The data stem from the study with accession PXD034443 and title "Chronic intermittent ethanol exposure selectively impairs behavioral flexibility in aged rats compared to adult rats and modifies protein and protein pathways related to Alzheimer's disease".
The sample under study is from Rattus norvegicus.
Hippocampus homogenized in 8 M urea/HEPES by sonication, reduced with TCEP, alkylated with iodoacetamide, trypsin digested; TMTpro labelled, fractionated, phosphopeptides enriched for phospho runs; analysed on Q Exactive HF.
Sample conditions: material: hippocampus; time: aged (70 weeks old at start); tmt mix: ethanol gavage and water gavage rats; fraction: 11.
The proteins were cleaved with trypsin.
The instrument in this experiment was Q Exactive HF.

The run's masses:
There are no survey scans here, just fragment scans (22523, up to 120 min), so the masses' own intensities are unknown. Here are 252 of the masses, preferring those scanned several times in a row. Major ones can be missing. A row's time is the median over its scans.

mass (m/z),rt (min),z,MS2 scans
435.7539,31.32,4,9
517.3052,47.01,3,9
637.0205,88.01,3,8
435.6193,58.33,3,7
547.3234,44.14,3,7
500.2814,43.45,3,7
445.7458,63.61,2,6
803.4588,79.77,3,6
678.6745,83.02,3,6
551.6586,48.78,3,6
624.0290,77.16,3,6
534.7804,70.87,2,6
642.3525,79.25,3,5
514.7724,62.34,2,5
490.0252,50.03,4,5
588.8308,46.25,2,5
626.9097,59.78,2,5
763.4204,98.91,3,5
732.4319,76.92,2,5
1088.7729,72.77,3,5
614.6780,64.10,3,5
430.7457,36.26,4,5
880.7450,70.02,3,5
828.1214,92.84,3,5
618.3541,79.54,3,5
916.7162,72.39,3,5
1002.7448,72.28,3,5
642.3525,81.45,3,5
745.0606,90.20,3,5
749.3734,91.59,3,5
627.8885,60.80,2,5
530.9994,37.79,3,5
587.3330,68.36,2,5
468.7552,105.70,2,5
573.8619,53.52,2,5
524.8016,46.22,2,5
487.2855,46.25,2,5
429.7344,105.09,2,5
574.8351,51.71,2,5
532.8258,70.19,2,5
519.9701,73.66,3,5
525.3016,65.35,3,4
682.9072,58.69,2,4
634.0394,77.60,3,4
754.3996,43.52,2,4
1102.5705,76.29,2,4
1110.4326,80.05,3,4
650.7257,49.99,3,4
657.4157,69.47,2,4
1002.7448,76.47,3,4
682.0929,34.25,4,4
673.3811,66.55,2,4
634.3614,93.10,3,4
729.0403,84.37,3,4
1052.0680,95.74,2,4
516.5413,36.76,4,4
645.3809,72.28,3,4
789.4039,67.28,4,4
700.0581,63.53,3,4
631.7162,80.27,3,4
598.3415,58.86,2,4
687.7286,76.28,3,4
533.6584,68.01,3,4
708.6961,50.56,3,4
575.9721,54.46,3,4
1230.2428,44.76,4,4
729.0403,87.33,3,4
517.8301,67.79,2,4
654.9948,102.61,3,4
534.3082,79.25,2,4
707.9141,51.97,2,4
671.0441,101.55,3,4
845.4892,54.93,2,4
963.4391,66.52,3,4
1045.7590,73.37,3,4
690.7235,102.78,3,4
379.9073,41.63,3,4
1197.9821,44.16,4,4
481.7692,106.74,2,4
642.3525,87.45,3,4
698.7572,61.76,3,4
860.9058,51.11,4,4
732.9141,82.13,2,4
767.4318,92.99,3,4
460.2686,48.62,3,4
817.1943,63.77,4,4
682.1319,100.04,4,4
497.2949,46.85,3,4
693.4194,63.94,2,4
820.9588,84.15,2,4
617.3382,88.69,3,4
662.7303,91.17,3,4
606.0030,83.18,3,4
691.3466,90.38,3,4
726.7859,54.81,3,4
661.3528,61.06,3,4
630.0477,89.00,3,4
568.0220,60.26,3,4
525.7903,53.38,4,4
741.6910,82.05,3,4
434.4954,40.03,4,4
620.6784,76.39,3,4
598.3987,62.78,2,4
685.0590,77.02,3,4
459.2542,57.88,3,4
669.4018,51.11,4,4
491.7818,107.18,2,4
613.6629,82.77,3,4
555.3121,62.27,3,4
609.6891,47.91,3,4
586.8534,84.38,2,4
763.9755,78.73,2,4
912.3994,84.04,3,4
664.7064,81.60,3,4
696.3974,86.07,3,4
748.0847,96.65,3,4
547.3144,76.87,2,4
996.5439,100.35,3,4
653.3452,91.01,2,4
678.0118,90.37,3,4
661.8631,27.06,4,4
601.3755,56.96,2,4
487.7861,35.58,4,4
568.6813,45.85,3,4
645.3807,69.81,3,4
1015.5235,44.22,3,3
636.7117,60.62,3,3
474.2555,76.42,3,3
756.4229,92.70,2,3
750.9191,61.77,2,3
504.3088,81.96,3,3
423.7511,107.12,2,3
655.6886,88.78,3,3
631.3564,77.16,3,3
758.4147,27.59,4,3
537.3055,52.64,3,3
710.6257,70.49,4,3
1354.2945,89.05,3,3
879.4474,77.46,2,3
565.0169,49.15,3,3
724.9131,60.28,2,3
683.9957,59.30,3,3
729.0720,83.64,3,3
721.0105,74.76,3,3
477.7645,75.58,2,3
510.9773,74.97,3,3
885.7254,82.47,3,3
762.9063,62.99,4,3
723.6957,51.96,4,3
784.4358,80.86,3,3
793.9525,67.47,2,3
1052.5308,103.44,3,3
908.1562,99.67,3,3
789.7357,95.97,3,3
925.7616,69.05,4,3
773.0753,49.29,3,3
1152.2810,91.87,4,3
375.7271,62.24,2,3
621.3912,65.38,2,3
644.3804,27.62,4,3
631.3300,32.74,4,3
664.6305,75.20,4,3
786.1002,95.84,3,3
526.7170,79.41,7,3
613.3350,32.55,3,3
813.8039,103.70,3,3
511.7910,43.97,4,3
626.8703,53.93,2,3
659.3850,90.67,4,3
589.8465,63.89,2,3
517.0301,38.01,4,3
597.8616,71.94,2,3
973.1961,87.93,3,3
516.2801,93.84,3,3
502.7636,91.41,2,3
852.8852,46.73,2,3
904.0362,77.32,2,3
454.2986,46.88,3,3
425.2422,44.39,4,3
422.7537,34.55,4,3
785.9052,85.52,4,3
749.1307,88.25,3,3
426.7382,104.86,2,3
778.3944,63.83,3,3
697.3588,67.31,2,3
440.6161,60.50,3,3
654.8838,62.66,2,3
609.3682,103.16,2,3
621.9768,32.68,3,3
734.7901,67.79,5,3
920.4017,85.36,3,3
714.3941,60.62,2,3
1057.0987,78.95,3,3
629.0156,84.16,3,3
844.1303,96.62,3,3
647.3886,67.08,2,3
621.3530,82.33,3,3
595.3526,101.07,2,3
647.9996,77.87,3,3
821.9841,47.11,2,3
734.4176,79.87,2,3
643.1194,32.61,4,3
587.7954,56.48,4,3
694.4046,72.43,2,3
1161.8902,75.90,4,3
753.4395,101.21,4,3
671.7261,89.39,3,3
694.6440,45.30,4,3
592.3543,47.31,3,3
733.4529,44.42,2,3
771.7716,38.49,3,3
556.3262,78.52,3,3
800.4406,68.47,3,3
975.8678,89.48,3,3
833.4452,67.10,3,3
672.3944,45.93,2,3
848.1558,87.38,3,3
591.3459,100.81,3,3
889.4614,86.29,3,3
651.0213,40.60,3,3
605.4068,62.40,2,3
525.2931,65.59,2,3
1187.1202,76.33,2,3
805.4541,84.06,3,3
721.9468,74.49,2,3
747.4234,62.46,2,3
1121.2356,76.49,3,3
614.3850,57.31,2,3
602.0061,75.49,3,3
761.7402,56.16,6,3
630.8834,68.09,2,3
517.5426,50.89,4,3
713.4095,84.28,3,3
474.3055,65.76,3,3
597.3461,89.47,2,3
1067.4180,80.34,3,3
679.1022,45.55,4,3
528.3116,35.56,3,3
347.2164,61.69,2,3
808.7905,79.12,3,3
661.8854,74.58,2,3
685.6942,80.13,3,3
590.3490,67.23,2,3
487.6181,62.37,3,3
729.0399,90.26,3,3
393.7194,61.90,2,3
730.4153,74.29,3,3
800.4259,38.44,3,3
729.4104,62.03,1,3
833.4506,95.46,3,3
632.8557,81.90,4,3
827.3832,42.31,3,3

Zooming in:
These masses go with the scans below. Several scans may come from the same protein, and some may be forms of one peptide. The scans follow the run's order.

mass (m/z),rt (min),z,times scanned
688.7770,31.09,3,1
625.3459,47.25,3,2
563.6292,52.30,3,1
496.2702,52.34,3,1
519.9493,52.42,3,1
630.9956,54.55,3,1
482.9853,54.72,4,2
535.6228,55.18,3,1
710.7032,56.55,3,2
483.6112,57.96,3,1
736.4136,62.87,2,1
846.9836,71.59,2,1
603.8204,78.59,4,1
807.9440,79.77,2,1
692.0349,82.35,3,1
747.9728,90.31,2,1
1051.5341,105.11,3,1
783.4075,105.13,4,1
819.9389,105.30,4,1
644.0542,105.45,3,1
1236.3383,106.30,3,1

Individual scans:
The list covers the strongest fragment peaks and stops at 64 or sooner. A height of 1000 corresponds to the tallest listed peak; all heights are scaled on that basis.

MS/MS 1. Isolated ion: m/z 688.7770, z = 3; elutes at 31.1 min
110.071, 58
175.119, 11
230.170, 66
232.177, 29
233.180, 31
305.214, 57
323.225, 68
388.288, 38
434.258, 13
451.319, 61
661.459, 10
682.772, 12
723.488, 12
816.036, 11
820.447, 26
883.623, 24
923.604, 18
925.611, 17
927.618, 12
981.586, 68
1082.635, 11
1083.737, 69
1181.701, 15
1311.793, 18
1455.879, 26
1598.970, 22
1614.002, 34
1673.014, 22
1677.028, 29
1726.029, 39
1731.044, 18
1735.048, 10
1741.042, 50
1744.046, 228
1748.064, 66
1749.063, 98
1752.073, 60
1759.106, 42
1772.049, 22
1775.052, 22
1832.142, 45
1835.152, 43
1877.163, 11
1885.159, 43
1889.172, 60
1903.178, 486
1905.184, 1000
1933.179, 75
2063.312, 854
Peptide call: [TMTpro]-EK[TMTpro]DTVK[TMTpro]K[TMTpro], highly likely, 90%
Source protein: Ribosome-binding protein 1 (Rrbp1, F1M853)
Explained peaks: {"305.214": "cleaved tag", "434.258": "b1", "451.319": "y1", "682.772": "precursor-18^3", "816.036": "y6^2", "883.623": "y2", "981.586": "b3", "1082.635": "b4", "1083.737": "y4", "1181.701": "b5", "1614.002": "b6"}

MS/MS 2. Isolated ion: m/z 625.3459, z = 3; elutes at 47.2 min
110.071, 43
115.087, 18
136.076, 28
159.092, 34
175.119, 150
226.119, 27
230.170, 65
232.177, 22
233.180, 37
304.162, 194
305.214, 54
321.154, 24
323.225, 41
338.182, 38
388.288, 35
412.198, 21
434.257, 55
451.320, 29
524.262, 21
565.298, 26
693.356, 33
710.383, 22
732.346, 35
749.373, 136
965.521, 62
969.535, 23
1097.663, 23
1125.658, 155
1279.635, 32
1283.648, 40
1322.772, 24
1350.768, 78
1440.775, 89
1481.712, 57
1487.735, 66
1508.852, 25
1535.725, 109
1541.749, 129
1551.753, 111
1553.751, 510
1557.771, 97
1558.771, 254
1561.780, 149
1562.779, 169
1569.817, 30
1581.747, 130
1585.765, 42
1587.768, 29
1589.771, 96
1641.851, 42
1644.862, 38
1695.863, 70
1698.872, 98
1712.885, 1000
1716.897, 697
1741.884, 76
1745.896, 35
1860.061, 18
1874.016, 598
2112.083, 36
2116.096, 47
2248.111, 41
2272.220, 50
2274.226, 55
Peptide call: [TMTpro]-EMQK[TMTpro]PQWYR, highly likely, 90%
Source protein: Serine/threonine-protein kinase mTOR (Mtor, P42346)
Explained peaks: {"136.076": "imm(Y)", "159.092": "imm(W)", "175.119": "y1", "305.214": "cleaved tag", "321.154": "y2-17", "338.182": "y2", "434.257": "b1", "524.262": "y3", "565.298": "b2", "693.356": "b3", "732.346": "y5-17", "749.373": "y5", "1097.663": "a4", "1125.658": "b4", "1322.772": "a6", "1350.768": "b6", "1440.775": "y8", "1874.016": "precursor"}

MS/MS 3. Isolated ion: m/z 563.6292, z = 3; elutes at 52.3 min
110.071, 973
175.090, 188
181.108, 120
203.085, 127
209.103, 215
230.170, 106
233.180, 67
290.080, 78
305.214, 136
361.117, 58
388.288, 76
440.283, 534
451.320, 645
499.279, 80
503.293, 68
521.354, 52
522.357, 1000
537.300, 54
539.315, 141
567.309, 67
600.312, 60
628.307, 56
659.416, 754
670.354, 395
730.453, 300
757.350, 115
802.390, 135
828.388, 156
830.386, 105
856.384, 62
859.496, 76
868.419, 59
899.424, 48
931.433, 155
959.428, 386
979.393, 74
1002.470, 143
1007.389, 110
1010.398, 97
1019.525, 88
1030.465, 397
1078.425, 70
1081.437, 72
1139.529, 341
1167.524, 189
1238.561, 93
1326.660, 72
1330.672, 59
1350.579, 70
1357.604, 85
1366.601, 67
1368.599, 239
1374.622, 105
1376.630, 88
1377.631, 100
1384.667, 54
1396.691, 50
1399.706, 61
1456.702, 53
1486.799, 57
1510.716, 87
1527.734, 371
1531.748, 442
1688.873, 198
Peptide call: [TMTpro]-MAYC[Carbamidomethyl]EAHAK[TMTpro], almost certain, 99%
Source protein: Guanine nucleotide-binding protein subunit gamma (A0A9X9ZA26)
Explained peaks: {"110.071": "imm(H)", "181.108": "internal AH-28", "209.103": "internal AH", "290.080": "internal C[Carbamidomethyl]E", "305.214": "cleaved tag", "361.117": "internal C[Carbamidomethyl]EA", "451.320": "y1", "522.357": "y2", "659.416": "y3", "670.354": "b3", "730.453": "y4", "802.390": "a4", "830.386": "b4", "859.496": "y5", "931.433": "a5", "959.428": "b5", "1002.470": "a6", "1019.525": "y6", "1030.465": "b6", "1139.529": "a7", "1167.524": "b7", "1238.561": "b8", "1688.873": "precursor"}

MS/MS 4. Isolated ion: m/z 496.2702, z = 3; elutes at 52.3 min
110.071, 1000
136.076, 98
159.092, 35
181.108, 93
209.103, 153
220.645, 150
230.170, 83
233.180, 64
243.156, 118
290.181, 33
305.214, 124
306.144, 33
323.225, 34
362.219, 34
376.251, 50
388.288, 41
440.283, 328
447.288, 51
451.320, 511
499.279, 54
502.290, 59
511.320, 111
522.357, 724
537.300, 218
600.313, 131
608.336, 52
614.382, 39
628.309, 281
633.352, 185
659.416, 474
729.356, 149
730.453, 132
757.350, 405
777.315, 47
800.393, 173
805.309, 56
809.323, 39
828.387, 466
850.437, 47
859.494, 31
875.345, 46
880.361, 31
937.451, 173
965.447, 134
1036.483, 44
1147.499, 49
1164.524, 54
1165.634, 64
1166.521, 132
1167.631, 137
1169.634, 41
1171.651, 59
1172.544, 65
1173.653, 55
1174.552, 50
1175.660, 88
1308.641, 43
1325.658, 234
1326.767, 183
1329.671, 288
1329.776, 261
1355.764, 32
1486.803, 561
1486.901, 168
Compared with scan 3, this peptide measures about 202.08 Da lighter. Recurring here: scan 3's y1, y2, y3, y4 and y5. Moved by the same mass: scan 3's b4 to 628.309 (b2 here), b5 to 757.350 (b3 here), b6 to 828.387 (b4 here), b7 to 965.447 (b5 here), b8 to 1036.483 (b6 here).
Peptide call: [TMTpro]-YC[Carbamidomethyl]EAHAK[TMTpro], almost certain, 98%
Source protein: Guanine nucleotide-binding protein subunit gamma (A0A9X9ZA26)
Explained peaks: {"110.071": "imm(H)", "136.076": "imm(Y)", "181.108": "internal AH-28", "209.103": "internal AH", "305.214": "cleaved tag", "440.283": "a1", "451.320": "y1", "522.357": "y2", "600.313": "a2", "628.309": "b2", "659.416": "y3", "729.356": "a3", "730.453": "y4", "757.350": "b3", "800.393": "a4", "828.387": "b4", "859.494": "y5", "937.451": "a5", "965.447": "b5", "1036.483": "b6", "1486.803": "precursor"}

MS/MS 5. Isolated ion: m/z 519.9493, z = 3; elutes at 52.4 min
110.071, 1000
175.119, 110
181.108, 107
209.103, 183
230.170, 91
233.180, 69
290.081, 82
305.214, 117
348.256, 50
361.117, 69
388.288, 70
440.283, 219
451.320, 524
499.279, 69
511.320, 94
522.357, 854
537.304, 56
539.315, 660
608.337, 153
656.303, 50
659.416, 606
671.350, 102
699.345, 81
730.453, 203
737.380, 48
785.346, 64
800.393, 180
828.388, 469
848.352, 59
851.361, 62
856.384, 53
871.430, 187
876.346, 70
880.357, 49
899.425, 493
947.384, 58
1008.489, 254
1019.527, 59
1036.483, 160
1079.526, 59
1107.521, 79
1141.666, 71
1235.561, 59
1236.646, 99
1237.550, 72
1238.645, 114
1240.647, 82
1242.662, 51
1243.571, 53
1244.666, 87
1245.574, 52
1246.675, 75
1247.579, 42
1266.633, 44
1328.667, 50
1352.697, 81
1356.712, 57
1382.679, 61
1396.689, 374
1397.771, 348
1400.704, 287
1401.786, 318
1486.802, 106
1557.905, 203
Compared with scan 4, the neutral mass is about 71.04 Da heavier. Recurring here: that scan's y1, y2, y3 and y4. Shifted by that mass: scan 4's b2 to 699.345 (b3 here), b3 to 828.388 (b4 here), b4 to 899.425 (b5 here), b5 to 1036.483 (b6 here), b6 to 1107.521 (b7 here).
Peptide call: [TMTpro]-AYC[Carbamidomethyl]EAHAK[TMTpro], almost certain, 99%
Source protein: Guanine nucleotide-binding protein subunit gamma (A0A9X9ZA26)
Explained peaks: {"110.071": "imm(H)", "181.108": "internal AH-28", "209.103": "internal AH", "290.081": "internal C[Carbamidomethyl]E", "305.214": "cleaved tag", "348.256": "a1", "361.117": "internal C[Carbamidomethyl]EA", "451.320": "y1", "511.320": "a2", "522.357": "y2", "539.315": "b2", "659.416": "y3", "671.350": "a3", "699.345": "b3", "730.453": "y4", "800.393": "a4", "828.388": "b4", "871.430": "a5", "899.425": "b5", "1008.489": "a6", "1019.527": "y6", "1036.483": "b6", "1079.526": "a7", "1107.521": "b7"}

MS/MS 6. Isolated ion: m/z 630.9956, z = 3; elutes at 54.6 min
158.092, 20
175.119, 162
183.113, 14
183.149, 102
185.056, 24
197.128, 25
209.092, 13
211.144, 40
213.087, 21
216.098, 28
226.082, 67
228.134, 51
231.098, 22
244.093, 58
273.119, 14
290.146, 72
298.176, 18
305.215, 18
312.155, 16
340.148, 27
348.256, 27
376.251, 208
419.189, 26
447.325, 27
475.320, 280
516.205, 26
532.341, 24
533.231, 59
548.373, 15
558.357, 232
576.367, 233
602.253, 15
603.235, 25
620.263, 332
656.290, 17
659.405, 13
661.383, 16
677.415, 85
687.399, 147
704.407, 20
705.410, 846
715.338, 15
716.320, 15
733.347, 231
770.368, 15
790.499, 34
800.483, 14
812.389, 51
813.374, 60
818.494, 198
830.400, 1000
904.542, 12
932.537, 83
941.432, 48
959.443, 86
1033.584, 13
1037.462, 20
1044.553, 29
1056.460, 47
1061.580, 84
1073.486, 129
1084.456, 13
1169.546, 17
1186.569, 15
Peptide call: [TMTpro]-AVTELNEPLSNEDR, almost certain, 99%
Source protein: 14-3-3 protein eta (Ywhah, P68511)
Explained peaks: {"158.092": "y1-17", "175.119": "y1", "183.149": "internal PL-28", "211.144": "internal PL", "213.087": "internal TE-18", "216.098": "internal NE-28", "226.082": "internal NE-18", "228.134": "internal LN", "231.098": "internal TE", "244.093": "internal NE", "273.119": "y2-17", "290.146": "y2", "298.176": "internal PLS", "305.215": "cleaved tag", "348.256": "a1", "376.251": "b1", "419.189": "y3", "447.325": "a2", "475.320": "b2", "516.205": "y4-17", "533.231": "y4", "548.373": "a3", "558.357": "b3-18", "576.367": "b3", "602.253": "y5-18", "603.235": "y5-17", "620.263": "y5", "656.290": "internal PLSNED", "677.415": "a4", "687.399": "b4-18", "705.410": "b4", "715.338": "y6-18", "716.320": "y6-17", "733.347": "y6", "790.499": "a5", "800.483": "b5-18", "812.389": "y7-18", "813.374": "y7-17", "818.494": "b5", "830.400": "y7", "904.542": "a6", "932.537": "b6", "941.432": "y8-18", "959.443": "y8", "1033.584": "a7", "1044.553": "b7-17", "1056.460": "y9-17", "1061.580": "b7", "1073.486": "y9", "1169.546": "y10-17", "1186.569": "y10"}

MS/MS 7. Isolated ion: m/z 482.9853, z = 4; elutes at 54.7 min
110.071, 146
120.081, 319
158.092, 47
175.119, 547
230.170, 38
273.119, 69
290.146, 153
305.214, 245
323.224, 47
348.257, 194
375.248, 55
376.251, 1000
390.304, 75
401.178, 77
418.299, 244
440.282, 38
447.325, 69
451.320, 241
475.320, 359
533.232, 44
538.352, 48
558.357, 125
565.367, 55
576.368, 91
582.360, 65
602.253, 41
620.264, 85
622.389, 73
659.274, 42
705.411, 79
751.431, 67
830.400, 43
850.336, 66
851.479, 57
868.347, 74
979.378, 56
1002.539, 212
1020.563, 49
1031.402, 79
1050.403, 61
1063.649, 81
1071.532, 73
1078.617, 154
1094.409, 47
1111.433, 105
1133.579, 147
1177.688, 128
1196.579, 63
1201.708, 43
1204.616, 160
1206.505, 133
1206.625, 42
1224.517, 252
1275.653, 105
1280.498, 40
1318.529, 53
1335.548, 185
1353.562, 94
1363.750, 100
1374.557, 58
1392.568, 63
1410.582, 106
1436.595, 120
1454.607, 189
Against scan 6, the neutral mass is about 37.95 Da heavier. The peaks in common include that scan's b2, b3, b4, y1, y2, y4, y5 and y7. Shifted by that mass: that scan's y9 to 1111.433, y10 to 1224.517.
Peptide call: [TMTpro]-AVTELNEPLSNEDR + a calcium ion in place of two protons (+37.947 Da) (site open), highly likely, 90%
Source protein: 14-3-3 protein eta (Ywhah, P68511)
Explained peaks: {"158.092": "y1-17", "175.119": "y1", "273.119": "y2-17", "290.146": "y2", "305.214": "cleaved tag", "348.257": "a1", "376.251": "b1", "401.178": "y3-18", "447.325": "a2", "475.320": "b2", "533.232": "y4", "558.357": "b3-18", "576.368": "b3", "602.253": "y5-18", "620.264": "y5", "705.411": "b4", "830.400": "y7", "979.378": "y8-18", "1094.409": "y9-17", "1111.433": "y9", "1196.579": "b8", "1206.505": "y10-18", "1224.517": "y10", "1335.548": "y11-18", "1353.562": "y11", "1436.595": "y12-18", "1454.607": "y12"}

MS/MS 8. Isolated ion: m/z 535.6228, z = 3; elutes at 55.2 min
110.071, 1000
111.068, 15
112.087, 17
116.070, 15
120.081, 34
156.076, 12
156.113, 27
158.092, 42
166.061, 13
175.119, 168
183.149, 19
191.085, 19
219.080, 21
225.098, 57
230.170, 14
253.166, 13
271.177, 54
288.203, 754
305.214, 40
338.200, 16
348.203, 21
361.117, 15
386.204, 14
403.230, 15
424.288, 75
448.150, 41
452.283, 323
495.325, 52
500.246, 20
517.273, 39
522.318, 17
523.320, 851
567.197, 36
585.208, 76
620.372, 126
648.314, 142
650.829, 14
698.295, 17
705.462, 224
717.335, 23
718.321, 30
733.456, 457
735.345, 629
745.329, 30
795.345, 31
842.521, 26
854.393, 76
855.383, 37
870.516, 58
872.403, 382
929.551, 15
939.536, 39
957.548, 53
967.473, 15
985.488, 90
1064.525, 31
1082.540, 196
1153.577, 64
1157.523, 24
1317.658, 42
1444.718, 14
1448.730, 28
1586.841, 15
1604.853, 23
Peptide call: [TMTpro]-FAPLHSMNDLR, almost certain, 99%
Source protein: Ubiquinone biosynthesis O-methyltransferase, mitochondrial (Coq3, Q63159)
Explained peaks: {"110.071": "imm(H)", "112.087": "imm(R-17)", "120.081": "imm(F)", "158.092": "y1-17", "175.119": "y1", "191.085": "internal SM-28", "219.080": "internal SM", "225.098": "internal HS", "271.177": "y2-17", "288.203": "y2", "305.214": "cleaved tag", "348.203": "internal PLH", "361.117": "internal MND", "386.204": "y3-17", "403.230": "y3", "424.288": "a1", "448.150": "internal SMND", "452.283": "b1", "495.325": "a2", "500.246": "y4-17", "517.273": "y4", "523.320": "b2", "620.372": "b3", "648.314": "y5", "705.462": "a4", "717.335": "y6-18", "718.321": "y6-17", "733.456": "b4", "735.345": "y6", "842.521": "a5", "854.393": "y7-18", "855.383": "y7-17", "870.516": "b5", "872.403": "y7", "929.551": "a6", "939.536": "b6-18", "957.548": "b6", "967.473": "y8-18", "985.488": "y8", "1064.525": "y9-18", "1082.540": "y9", "1153.577": "y10", "1317.658": "b9", "1604.853": "precursor"}

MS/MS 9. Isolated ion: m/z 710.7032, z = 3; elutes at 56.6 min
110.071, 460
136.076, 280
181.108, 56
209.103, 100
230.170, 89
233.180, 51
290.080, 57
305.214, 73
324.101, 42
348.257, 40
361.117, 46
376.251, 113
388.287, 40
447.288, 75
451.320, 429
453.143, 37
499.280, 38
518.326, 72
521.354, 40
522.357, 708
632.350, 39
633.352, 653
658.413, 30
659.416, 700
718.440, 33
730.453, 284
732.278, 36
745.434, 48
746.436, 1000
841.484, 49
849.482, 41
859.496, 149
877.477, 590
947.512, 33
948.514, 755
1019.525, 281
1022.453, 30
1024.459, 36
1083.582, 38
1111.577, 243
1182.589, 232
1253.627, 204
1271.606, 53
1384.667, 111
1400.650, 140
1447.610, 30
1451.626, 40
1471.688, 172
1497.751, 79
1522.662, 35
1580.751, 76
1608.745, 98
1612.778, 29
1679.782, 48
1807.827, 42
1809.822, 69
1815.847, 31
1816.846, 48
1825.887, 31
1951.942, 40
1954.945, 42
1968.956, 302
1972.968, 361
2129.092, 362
Against scan 3, the neutral mass is about 441.22 Da heavier. Recurring here: that scan's y1, y2, y3, y4, y5 and y6. Moved by the same mass: that scan's b3 to 1111.577 (b8 here), b4 to 1271.606 (b9 here), b5 to 1400.650 (b10 here), b6 to 1471.688 (b11 here), b7 to 1608.745 (b12 here).
Peptide call: [TMTpro]-AAADLMAYC[Carbamidomethyl]EAHAK[TMTpro], almost certain, 99%
Source protein: Guanine nucleotide-binding protein subunit gamma (A0A9X9ZA26)
Explained peaks: {"110.071": "imm(H)", "136.076": "imm(Y)", "181.108": "internal AH-28", "209.103": "internal AH", "290.080": "internal C[Carbamidomethyl]E", "305.214": "cleaved tag", "324.101": "internal YC[Carbamidomethyl]", "348.257": "a1", "361.117": "internal C[Carbamidomethyl]EA", "376.251": "b1", "447.288": "b2", "451.320": "y1", "453.143": "internal YC[Carbamidomethyl]E", "518.326": "b3", "522.357": "y2", "633.352": "b4", "659.416": "y3", "718.440": "a5", "730.453": "y4", "746.436": "b5", "841.484": "y5-18", "849.482": "a6", "859.496": "y5", "877.477": "b6", "948.514": "b7", "1019.525": "y6", "1083.582": "a8", "1111.577": "b8", "1182.589": "y7", "1253.627": "y8", "1271.606": "b9", "1384.667": "y9", "1400.650": "b10", "1471.688": "b11", "1497.751": "y10", "1580.751": "a12", "1608.745": "b12", "1612.778": "y11", "1679.782": "b13"}

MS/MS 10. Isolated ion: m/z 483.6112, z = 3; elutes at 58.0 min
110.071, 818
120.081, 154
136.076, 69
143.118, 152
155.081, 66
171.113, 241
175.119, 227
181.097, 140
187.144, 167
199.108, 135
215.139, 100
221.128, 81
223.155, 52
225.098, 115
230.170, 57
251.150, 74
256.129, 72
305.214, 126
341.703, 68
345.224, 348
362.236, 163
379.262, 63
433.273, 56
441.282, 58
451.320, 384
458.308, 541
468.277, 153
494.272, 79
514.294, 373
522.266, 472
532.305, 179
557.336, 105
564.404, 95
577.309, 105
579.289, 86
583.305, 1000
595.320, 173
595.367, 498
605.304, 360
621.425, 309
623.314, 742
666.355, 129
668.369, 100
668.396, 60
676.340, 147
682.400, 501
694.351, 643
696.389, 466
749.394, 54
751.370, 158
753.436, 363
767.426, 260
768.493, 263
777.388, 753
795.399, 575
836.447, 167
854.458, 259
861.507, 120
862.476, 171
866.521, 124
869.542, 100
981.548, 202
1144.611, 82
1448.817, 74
Peptide call: [TMTpro]-YDLASHLGIR, almost certain, 99%
Source protein: MTCL family member 3 (Mtcl3, A0ABK0L8H3)
Explained peaks: {"110.071": "imm(H)", "136.076": "imm(Y)", "143.118": "internal LG-28", "171.113": "internal LG", "175.119": "y1", "223.155": "internal HL-28", "225.098": "internal SH", "251.150": "internal HL", "305.214": "cleaved tag", "341.703": "y6^2", "345.224": "y3", "441.282": "y4-17", "458.308": "y4", "468.277": "b1", "583.305": "b2", "595.367": "y5", "668.396": "a3", "682.400": "y6", "696.389": "b3", "753.436": "y7", "767.426": "b4", "836.447": "b5-18", "854.458": "b5", "866.521": "y8", "981.548": "y9", "1448.817": "precursor"}

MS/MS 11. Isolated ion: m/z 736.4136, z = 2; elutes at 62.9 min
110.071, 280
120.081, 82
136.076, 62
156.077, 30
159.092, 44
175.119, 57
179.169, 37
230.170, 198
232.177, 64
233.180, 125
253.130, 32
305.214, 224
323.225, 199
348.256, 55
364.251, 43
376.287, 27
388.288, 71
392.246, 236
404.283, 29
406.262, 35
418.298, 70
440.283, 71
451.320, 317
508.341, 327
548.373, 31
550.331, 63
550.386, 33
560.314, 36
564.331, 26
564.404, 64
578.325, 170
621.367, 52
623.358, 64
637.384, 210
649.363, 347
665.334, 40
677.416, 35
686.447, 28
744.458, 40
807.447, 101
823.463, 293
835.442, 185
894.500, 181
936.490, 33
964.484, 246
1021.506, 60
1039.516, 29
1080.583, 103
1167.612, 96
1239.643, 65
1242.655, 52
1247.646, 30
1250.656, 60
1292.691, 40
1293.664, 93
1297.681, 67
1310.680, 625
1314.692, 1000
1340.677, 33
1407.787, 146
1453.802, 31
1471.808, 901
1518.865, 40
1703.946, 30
Peptide call: [TMTpro]-SWAWEGK[TMTpro], almost certain, 99%
Source protein: Gamma-aminobutyric acid receptor subunit alpha-3 (Gabra3, P20236)
Explained peaks: {"159.092": "imm(W)", "305.214": "cleaved tag", "364.251": "a1", "392.246": "b1", "451.320": "y1", "508.341": "y2", "550.331": "a2", "560.314": "b2-18", "578.325": "b2", "621.367": "a3", "637.384": "y3", "649.363": "b3", "807.447": "a4", "823.463": "y4", "835.442": "b4", "894.500": "y5", "936.490": "a5", "964.484": "b5", "1021.506": "b6", "1080.583": "y6"}

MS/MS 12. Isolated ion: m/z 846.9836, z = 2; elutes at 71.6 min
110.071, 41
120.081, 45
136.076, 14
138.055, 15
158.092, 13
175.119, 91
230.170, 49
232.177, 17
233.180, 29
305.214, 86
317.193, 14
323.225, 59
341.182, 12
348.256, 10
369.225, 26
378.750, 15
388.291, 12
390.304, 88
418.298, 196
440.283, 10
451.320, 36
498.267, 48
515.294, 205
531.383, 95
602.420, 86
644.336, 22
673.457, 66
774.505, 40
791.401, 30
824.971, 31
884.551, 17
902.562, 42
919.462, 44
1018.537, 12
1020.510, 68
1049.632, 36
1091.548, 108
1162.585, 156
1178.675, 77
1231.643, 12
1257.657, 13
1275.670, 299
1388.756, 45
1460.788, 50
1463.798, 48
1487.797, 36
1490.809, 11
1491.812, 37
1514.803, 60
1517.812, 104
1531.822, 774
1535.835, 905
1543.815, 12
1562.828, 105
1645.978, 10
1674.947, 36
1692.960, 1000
Peptide call: [TMTpro]-ILAATQFEPTAAR, almost certain, 99%
Source protein: Endoplasmic reticulum aminopeptidase 1 (Erap1, Q9JJ22)
Explained peaks: {"120.081": "imm(F)", "158.092": "y1-17", "175.119": "y1", "305.214": "cleaved tag", "317.193": "y3", "341.182": "internal PTAA", "390.304": "a1", "418.298": "b1", "498.267": "y5-17", "515.294": "y5", "531.383": "b2", "602.420": "b3", "644.336": "y6", "673.457": "b4", "774.505": "b5", "791.401": "y7", "884.551": "b6-18", "902.562": "b6", "919.462": "y8", "1020.510": "y9", "1049.632": "b7", "1091.548": "y10", "1162.585": "y11", "1178.675": "b8", "1257.657": "y12-18", "1275.670": "y12", "1692.960": "precursor"}

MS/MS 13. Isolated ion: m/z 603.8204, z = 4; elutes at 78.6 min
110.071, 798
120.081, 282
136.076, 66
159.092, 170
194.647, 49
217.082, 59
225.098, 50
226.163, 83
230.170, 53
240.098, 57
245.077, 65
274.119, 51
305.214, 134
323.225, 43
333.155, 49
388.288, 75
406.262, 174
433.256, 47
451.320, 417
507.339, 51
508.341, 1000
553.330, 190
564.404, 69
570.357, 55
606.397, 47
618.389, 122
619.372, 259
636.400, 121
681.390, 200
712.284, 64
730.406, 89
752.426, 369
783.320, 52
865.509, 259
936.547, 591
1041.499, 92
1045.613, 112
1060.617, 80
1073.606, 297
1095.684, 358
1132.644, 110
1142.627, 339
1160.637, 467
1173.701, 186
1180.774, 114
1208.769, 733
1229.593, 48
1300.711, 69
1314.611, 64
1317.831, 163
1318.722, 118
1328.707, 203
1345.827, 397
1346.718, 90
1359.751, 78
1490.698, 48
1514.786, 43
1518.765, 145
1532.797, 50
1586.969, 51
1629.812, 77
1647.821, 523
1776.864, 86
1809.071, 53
Peptide call: [TMTpro]-TFQALAHSWWDEQGK[TMTpro], almost certain, 99%
Source protein: Ubiquinone biosynthesis O-methyltransferase, mitochondrial (Coq3, Q63159)
Explained peaks: {"110.071": "imm(H)", "120.081": "imm(F)", "159.092": "imm(W)", "217.082": "internal DE-28", "225.098": "internal HS", "226.163": "y1^2", "245.077": "internal DE", "274.119": "internal SW", "305.214": "cleaved tag", "406.262": "b1", "451.320": "y1", "508.341": "y2", "553.330": "b2", "618.389": "y3-18", "619.372": "y3-17", "636.400": "y3", "681.390": "b3", "752.426": "b4", "865.509": "b5", "936.547": "b6", "1045.613": "a7", "1073.606": "b7", "1132.644": "a8", "1142.627": "b8-18", "1160.637": "b8", "1318.722": "a9", "1328.707": "b9-18", "1346.718": "b9", "1514.786": "b10-18", "1532.797": "b10", "1629.812": "b11-18", "1647.821": "b11", "1776.864": "b12"}

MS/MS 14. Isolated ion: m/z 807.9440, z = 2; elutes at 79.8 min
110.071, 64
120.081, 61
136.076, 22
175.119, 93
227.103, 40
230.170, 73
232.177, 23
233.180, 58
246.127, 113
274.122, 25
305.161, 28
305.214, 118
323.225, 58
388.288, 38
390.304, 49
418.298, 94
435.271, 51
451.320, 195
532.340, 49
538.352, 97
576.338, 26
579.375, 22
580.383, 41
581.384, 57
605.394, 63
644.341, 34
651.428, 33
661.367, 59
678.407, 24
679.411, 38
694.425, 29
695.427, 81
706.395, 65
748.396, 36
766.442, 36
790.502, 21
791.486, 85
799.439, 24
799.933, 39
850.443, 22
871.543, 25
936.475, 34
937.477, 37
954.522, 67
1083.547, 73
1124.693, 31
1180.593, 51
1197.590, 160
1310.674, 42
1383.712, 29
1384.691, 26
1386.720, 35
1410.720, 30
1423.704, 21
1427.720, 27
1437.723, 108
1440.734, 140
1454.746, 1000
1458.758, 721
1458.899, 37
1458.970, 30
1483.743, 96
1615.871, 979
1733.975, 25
Peptide call: [TMTpro]-LNFSTSPEIFR, almost certain, 99%
Source protein: La ribonucleoprotein domain family, member 6 (Predicted) (Larp6, A6J549)
Explained peaks: {"120.081": "imm(F)", "175.119": "y1", "305.161": "y2-17", "305.214": "cleaved tag", "390.304": "a1", "418.298": "b1", "435.271": "y3", "532.340": "b2", "644.341": "y5-17", "661.367": "y5", "679.411": "b3", "748.396": "y6", "766.442": "b4", "799.439": "precursor-17^2", "799.933": "precursor-17^2 13C", "936.475": "y8", "937.477": "y8 13C", "954.522": "b6", "1083.547": "y9", "1197.590": "y10"}

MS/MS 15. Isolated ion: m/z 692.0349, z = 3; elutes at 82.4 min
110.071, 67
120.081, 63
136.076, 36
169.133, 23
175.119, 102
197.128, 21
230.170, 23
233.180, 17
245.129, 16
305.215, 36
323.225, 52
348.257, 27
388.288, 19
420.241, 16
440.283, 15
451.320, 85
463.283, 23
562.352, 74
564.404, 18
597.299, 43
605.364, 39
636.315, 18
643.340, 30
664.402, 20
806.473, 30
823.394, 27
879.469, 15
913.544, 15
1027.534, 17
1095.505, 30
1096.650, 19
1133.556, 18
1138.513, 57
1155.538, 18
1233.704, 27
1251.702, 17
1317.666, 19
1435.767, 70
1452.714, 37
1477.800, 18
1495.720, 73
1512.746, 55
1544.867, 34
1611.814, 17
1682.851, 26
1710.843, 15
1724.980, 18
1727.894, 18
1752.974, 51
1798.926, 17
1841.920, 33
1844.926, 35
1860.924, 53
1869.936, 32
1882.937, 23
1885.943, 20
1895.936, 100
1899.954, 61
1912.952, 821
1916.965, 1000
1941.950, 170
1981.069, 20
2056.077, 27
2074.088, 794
Peptide call: unassigned

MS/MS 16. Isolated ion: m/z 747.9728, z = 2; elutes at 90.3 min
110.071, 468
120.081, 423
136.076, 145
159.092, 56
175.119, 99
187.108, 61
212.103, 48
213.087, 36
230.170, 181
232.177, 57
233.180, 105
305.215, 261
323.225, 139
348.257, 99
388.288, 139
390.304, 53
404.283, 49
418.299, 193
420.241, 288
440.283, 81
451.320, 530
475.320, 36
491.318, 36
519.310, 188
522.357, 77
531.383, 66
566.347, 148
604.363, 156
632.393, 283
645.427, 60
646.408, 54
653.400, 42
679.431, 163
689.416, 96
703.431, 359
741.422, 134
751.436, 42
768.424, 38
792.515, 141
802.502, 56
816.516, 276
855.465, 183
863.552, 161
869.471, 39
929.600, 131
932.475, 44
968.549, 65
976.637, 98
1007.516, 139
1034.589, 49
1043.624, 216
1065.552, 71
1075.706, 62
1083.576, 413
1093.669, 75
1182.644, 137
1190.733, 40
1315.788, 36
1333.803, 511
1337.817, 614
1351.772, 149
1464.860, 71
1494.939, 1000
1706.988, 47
Peptide call: [TMTpro]-DVLALLDK[TMTpro], almost certain, 99%
Source protein: 14-3-3 protein eta (Ywhah, P68511)
Explained peaks: {"305.215": "cleaved tag", "420.241": "b1", "451.320": "y1", "491.318": "a2", "519.310": "b2", "566.347": "y2", "632.393": "b3", "679.431": "y3", "703.431": "b4", "792.515": "y4", "816.516": "b5", "863.552": "y5", "929.600": "b6", "976.637": "y6", "1075.706": "y7", "1494.939": "precursor"}

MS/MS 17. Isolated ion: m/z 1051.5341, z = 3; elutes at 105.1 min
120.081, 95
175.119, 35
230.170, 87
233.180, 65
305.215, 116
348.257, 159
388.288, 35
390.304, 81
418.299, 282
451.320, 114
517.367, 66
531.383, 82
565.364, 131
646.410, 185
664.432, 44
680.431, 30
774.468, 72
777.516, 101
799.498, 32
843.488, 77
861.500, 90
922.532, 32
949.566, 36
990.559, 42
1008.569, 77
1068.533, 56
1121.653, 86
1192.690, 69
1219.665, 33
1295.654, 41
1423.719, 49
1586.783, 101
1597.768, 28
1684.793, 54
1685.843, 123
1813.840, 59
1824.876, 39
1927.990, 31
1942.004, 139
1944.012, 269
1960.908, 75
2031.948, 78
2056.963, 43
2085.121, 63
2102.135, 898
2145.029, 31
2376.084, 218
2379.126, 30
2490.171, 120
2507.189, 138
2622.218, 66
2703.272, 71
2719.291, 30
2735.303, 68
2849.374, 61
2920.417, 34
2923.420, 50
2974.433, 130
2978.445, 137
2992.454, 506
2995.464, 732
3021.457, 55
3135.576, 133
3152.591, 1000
Peptide call: unidentified

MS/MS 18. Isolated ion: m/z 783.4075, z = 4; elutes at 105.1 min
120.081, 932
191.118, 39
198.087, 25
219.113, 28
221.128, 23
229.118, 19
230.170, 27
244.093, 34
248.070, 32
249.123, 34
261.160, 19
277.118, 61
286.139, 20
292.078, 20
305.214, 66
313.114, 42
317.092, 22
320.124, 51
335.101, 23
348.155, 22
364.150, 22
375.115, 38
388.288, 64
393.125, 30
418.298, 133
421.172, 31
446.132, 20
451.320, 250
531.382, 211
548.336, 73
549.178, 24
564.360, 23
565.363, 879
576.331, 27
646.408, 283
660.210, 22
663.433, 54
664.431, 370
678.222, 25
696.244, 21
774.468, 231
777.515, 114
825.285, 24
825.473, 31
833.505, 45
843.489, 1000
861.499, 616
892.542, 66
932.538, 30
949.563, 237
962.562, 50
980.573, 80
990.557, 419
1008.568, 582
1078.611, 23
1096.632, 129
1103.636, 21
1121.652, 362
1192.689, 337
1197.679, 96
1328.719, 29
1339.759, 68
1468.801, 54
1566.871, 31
Peptide call: [TMTpro]-LIDQSFLAFESSC[Carbamidomethyl]MTFGDLVNK[TMTpro], almost certain, 99%
Source protein: TBC1 domain family member 24 (Tbc1d24, A0A0G2K5B0)
Explained peaks: {"120.081": "imm(F)", "191.118": "internal AF-28", "219.113": "internal AF", "221.128": "internal TF-28", "229.118": "internal ID", "244.093": "internal DQ", "248.070": "internal SC[Carbamidomethyl]", "249.123": "internal TF", "261.160": "internal FL", "277.118": "internal FE", "286.139": "internal GDL", "292.078": "internal C[Carbamidomethyl]M", "305.214": "cleaved tag", "317.092": "internal SSC[Carbamidomethyl]-18", "320.124": "internal FGD", "335.101": "internal SSC[Carbamidomethyl]", "348.155": "internal AFE", "364.150": "internal FES", "375.115": "internal C[Carbamidomethyl]MT-18", "393.125": "internal C[Carbamidomethyl]MT", "418.298": "b1", "421.172": "internal TFGD", "451.320": "y1", "531.382": "b2", "548.336": "y2-17", "565.363": "y2", "646.408": "b3", "664.431": "y3", "774.468": "b4", "777.515": "y4", "833.505": "a5", "843.489": "b5-18", "861.499": "b5", "892.542": "y5", "932.538": "y6-17", "949.563": "y6", "980.573": "a6", "990.557": "b6-18", "1008.568": "b6", "1078.611": "y7-18", "1096.632": "y7", "1103.636": "b7-18", "1121.652": "b7", "1192.689": "b8", "1197.679": "y8", "1328.719": "y9", "1339.759": "b9", "1468.801": "b10"}

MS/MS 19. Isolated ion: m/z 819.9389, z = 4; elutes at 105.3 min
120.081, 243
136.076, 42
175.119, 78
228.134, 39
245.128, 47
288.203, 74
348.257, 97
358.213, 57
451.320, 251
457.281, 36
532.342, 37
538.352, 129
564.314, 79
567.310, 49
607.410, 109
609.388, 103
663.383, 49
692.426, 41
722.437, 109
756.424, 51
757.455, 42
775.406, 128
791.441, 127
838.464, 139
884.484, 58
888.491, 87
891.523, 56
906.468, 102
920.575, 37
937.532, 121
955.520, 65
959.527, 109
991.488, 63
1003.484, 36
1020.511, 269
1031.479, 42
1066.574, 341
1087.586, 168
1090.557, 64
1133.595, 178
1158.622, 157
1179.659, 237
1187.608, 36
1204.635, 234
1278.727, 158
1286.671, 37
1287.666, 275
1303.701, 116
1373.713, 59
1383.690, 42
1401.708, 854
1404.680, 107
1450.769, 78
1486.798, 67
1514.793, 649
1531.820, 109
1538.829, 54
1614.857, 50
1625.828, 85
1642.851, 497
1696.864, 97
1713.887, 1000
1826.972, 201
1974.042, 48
Peptide call: [TMTpro]-FDAHLAQAENLQALFVALNDQVFEIR, almost certain, 99%
Source protein: Serine/threonine-protein kinase mTOR (Mtor, P42346)
Explained peaks: {"120.081": "imm(F)", "175.119": "y1", "228.134": "internal NL", "288.203": "y2", "564.314": "y4", "567.310": "b2", "663.383": "y5", "775.406": "b4", "791.441": "y6", "888.491": "b5", "906.468": "y7", "959.527": "b6", "1003.484": "y8-17", "1020.511": "y8", "1087.586": "b7", "1133.595": "y9", "1158.622": "b8", "1187.608": "y10-17", "1204.635": "y10", "1286.671": "y11-17", "1287.666": "b9", "1303.701": "y11", "1373.713": "a10", "1383.690": "b10-18", "1401.708": "b10", "1450.769": "y12", "1486.798": "a11", "1514.793": "b11", "1614.857": "a12", "1625.828": "b12-17", "1642.851": "b12", "1696.864": "b13-17", "1713.887": "b13", "1826.972": "b14", "1974.042": "b15"}
Likely interfering peptide: [TMTpro]-LGFSEVELVQMVVDGVK[TMTpro] (3+, m/z 819.80): y1 451.320, y3 607.410, y4 722.437, b5 838.464, y6 920.575, b6 937.532, b7 1066.574, b8 1179.659, b9 1278.727

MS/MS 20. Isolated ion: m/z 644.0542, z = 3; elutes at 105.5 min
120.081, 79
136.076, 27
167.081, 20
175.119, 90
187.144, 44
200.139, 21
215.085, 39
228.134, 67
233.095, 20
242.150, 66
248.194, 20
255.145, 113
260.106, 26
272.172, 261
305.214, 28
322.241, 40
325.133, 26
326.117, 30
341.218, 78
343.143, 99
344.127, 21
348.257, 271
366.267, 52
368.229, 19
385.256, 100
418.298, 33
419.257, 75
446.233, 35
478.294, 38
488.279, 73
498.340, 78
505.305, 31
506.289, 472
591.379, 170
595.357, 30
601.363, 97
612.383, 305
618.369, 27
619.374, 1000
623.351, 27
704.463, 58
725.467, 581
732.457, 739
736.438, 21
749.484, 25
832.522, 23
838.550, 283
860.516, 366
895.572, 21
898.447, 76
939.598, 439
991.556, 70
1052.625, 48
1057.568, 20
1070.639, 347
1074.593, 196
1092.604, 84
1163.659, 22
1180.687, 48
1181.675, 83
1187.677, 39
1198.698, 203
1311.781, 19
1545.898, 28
Peptide call: [TMTpro]-NSLIQMTILNLLPR, almost certain, 99%
Source protein: Serine/threonine-protein kinase mTOR (Mtor, P42346)
Explained peaks: {"175.119": "y1", "200.139": "internal LN-28", "215.085": "internal MT-18", "228.134": "internal LN", "233.095": "internal MT", "242.150": "internal IQ", "255.145": "y2-17", "260.106": "internal QM", "272.172": "y2", "305.214": "cleaved tag", "341.218": "internal ILN", "368.229": "y3-17", "385.256": "y3", "419.257": "b1", "478.294": "a2", "488.279": "b2-18", "498.340": "y4", "506.289": "b2", "591.379": "a3", "595.357": "y5-17", "601.363": "b3-18", "612.383": "y5", "619.374": "b3", "704.463": "a4", "725.467": "y6", "732.457": "b4", "832.522": "a5", "838.550": "y7", "860.516": "b5", "939.598": "y8", "991.556": "b6", "1052.625": "y9-18", "1070.639": "y9", "1074.593": "b7-18", "1092.604": "b7", "1180.687": "y10-18", "1181.675": "y10-17", "1187.677": "b8-18", "1198.698": "y10", "1311.781": "y11", "1545.898": "b11"}

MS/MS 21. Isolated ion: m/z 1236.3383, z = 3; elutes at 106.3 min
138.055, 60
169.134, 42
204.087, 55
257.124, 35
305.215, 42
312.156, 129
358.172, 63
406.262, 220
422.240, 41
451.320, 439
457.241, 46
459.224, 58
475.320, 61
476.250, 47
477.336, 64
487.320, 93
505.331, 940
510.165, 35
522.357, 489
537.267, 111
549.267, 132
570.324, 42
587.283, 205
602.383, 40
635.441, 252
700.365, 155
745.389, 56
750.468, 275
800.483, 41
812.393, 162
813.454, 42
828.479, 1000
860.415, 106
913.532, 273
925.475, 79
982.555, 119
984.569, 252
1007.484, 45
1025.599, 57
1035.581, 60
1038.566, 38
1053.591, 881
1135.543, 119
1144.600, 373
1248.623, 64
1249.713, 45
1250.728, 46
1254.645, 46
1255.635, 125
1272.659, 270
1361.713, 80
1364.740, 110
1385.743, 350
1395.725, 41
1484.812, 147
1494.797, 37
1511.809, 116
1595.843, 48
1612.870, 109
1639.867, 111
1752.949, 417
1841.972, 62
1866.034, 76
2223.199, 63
Peptide call: [TMTpro]-TVPPEPGAPVDFQLLTQQVIQC[Carbamidomethyl]AYDIAK[TMTpro], almost certain, 99%
Source protein: ARF GTPase-activating protein GIT1 (Git1, Q9Z272)
Explained peaks: {"257.124": "internal QQ", "305.215": "cleaved tag", "312.156": "internal PVD", "358.172": "internal TQQ", "406.262": "b1", "422.240": "internal PGAPV", "451.320": "y1", "457.241": "internal TQQV", "459.224": "internal PVDF", "477.336": "a2", "487.320": "b2-18", "505.331": "b2", "510.165": "internal C[Carbamidomethyl]AYD", "522.357": "y2", "537.267": "internal PGAPVD", "549.267": "internal PPEPGA", "587.283": "internal PVDFQ", "602.383": "b3", "635.441": "y3", "700.365": "internal PVDFQL", "750.468": "y4", "800.483": "a5", "828.479": "b5", "913.532": "y5", "982.555": "b7", "984.569": "y6", "1025.599": "a8", "1035.581": "b8-18", "1053.591": "b8", "1144.600": "y7", "1249.713": "b10", "1254.645": "y8-18", "1255.635": "y8-17", "1272.659": "y8", "1364.740": "b11", "1385.743": "y9", "1484.812": "y10", "1511.809": "b12", "1595.843": "y11-17", "1612.870": "y11", "1639.867": "b13", "1752.949": "b14", "1841.972": "y13", "1866.034": "b15", "2223.199": "b18"}

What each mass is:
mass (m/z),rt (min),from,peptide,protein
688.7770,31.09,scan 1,[TMTpro]-EK[TMTpro]DTVK[TMTpro]K[TMTpro],Rrbp1
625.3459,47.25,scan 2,[TMTpro]-EMQK[TMTpro]PQWYR,Mtor
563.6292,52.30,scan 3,[TMTpro]-MAYC[Carbamidomethyl]EAHAK[TMTpro],Guanine nucleotide-binding protein subunit gamma (A0A9X9ZA26)
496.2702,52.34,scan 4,[TMTpro]-YC[Carbamidomethyl]EAHAK[TMTpro],Guanine nucleotide-binding protein subunit gamma (A0A9X9ZA26)
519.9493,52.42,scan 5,[TMTpro]-AYC[Carbamidomethyl]EAHAK[TMTpro],Guanine nucleotide-binding protein subunit gamma (A0A9X9ZA26)
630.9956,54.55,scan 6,[TMTpro]-AVTELNEPLSNEDR,Ywhah
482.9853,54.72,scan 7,[TMTpro]-AVTELNEPLSNEDR with a calcium ion in place of two protons (+37.947 Da) (unlocalised),Ywhah
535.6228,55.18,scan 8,[TMTpro]-FAPLHSMNDLR,Coq3
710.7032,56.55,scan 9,[TMTpro]-AAADLMAYC[Carbamidomethyl]EAHAK[TMTpro],Guanine nucleotide-binding protein subunit gamma (A0A9X9ZA26)
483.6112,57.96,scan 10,[TMTpro]-YDLASHLGIR,Mtcl3
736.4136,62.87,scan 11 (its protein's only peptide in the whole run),[TMTpro]-SWAWEGK[TMTpro],Gabra3 (rests on one peptide)
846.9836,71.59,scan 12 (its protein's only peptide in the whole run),[TMTpro]-ILAATQFEPTAAR,Erap1 (rests on one peptide)
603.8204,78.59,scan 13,[TMTpro]-TFQALAHSWWDEQGK[TMTpro],Coq3
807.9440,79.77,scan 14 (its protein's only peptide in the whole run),[TMTpro]-LNFSTSPEIFR,Larp6 (rests on one peptide)
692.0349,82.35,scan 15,no label,-
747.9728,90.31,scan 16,[TMTpro]-DVLALLDK[TMTpro],Ywhah
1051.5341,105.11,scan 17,no label,-
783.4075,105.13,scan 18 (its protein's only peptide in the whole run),[TMTpro]-LIDQSFLAFESSC[Carbamidomethyl]MTFGDLVNK[TMTpro],Tbc1d24 (rests on one peptide)
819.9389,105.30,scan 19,[TMTpro]-FDAHLAQAENLQALFVALNDQVFEIR,Mtor
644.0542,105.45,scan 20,[TMTpro]-NSLIQMTILNLLPR,Mtor
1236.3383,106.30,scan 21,[TMTpro]-TVPPEPGAPVDFQLLTQQVIQC[Carbamidomethyl]AYDIAK[TMTpro],Git1

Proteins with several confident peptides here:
- Scans 2, 19 and 20: 3 peptides of Serine/threonine-protein kinase mTOR (Mtor, P42346). These scans cover residues 227-235, 385-398 and 683-708 of its 2549 residues.
- Scans 3, 4, 5 and 9: 4 peptides of Guanine nucleotide-binding protein subunit gamma (A0A9X9ZA26). These scans cover residues 33-46 of its 71 residues.
- Scans 6, 7 and 16: 2 peptides of 14-3-3 protein eta (Ywhah, P68511). These scans cover residues 29-42 and 99-106 of its 246 residues.
- Scans 8 and 13: 2 peptides of Ubiquinone biosynthesis O-methyltransferase, mitochondrial (Coq3, Q63159). These scans cover residues 99-124 of its 345 residues.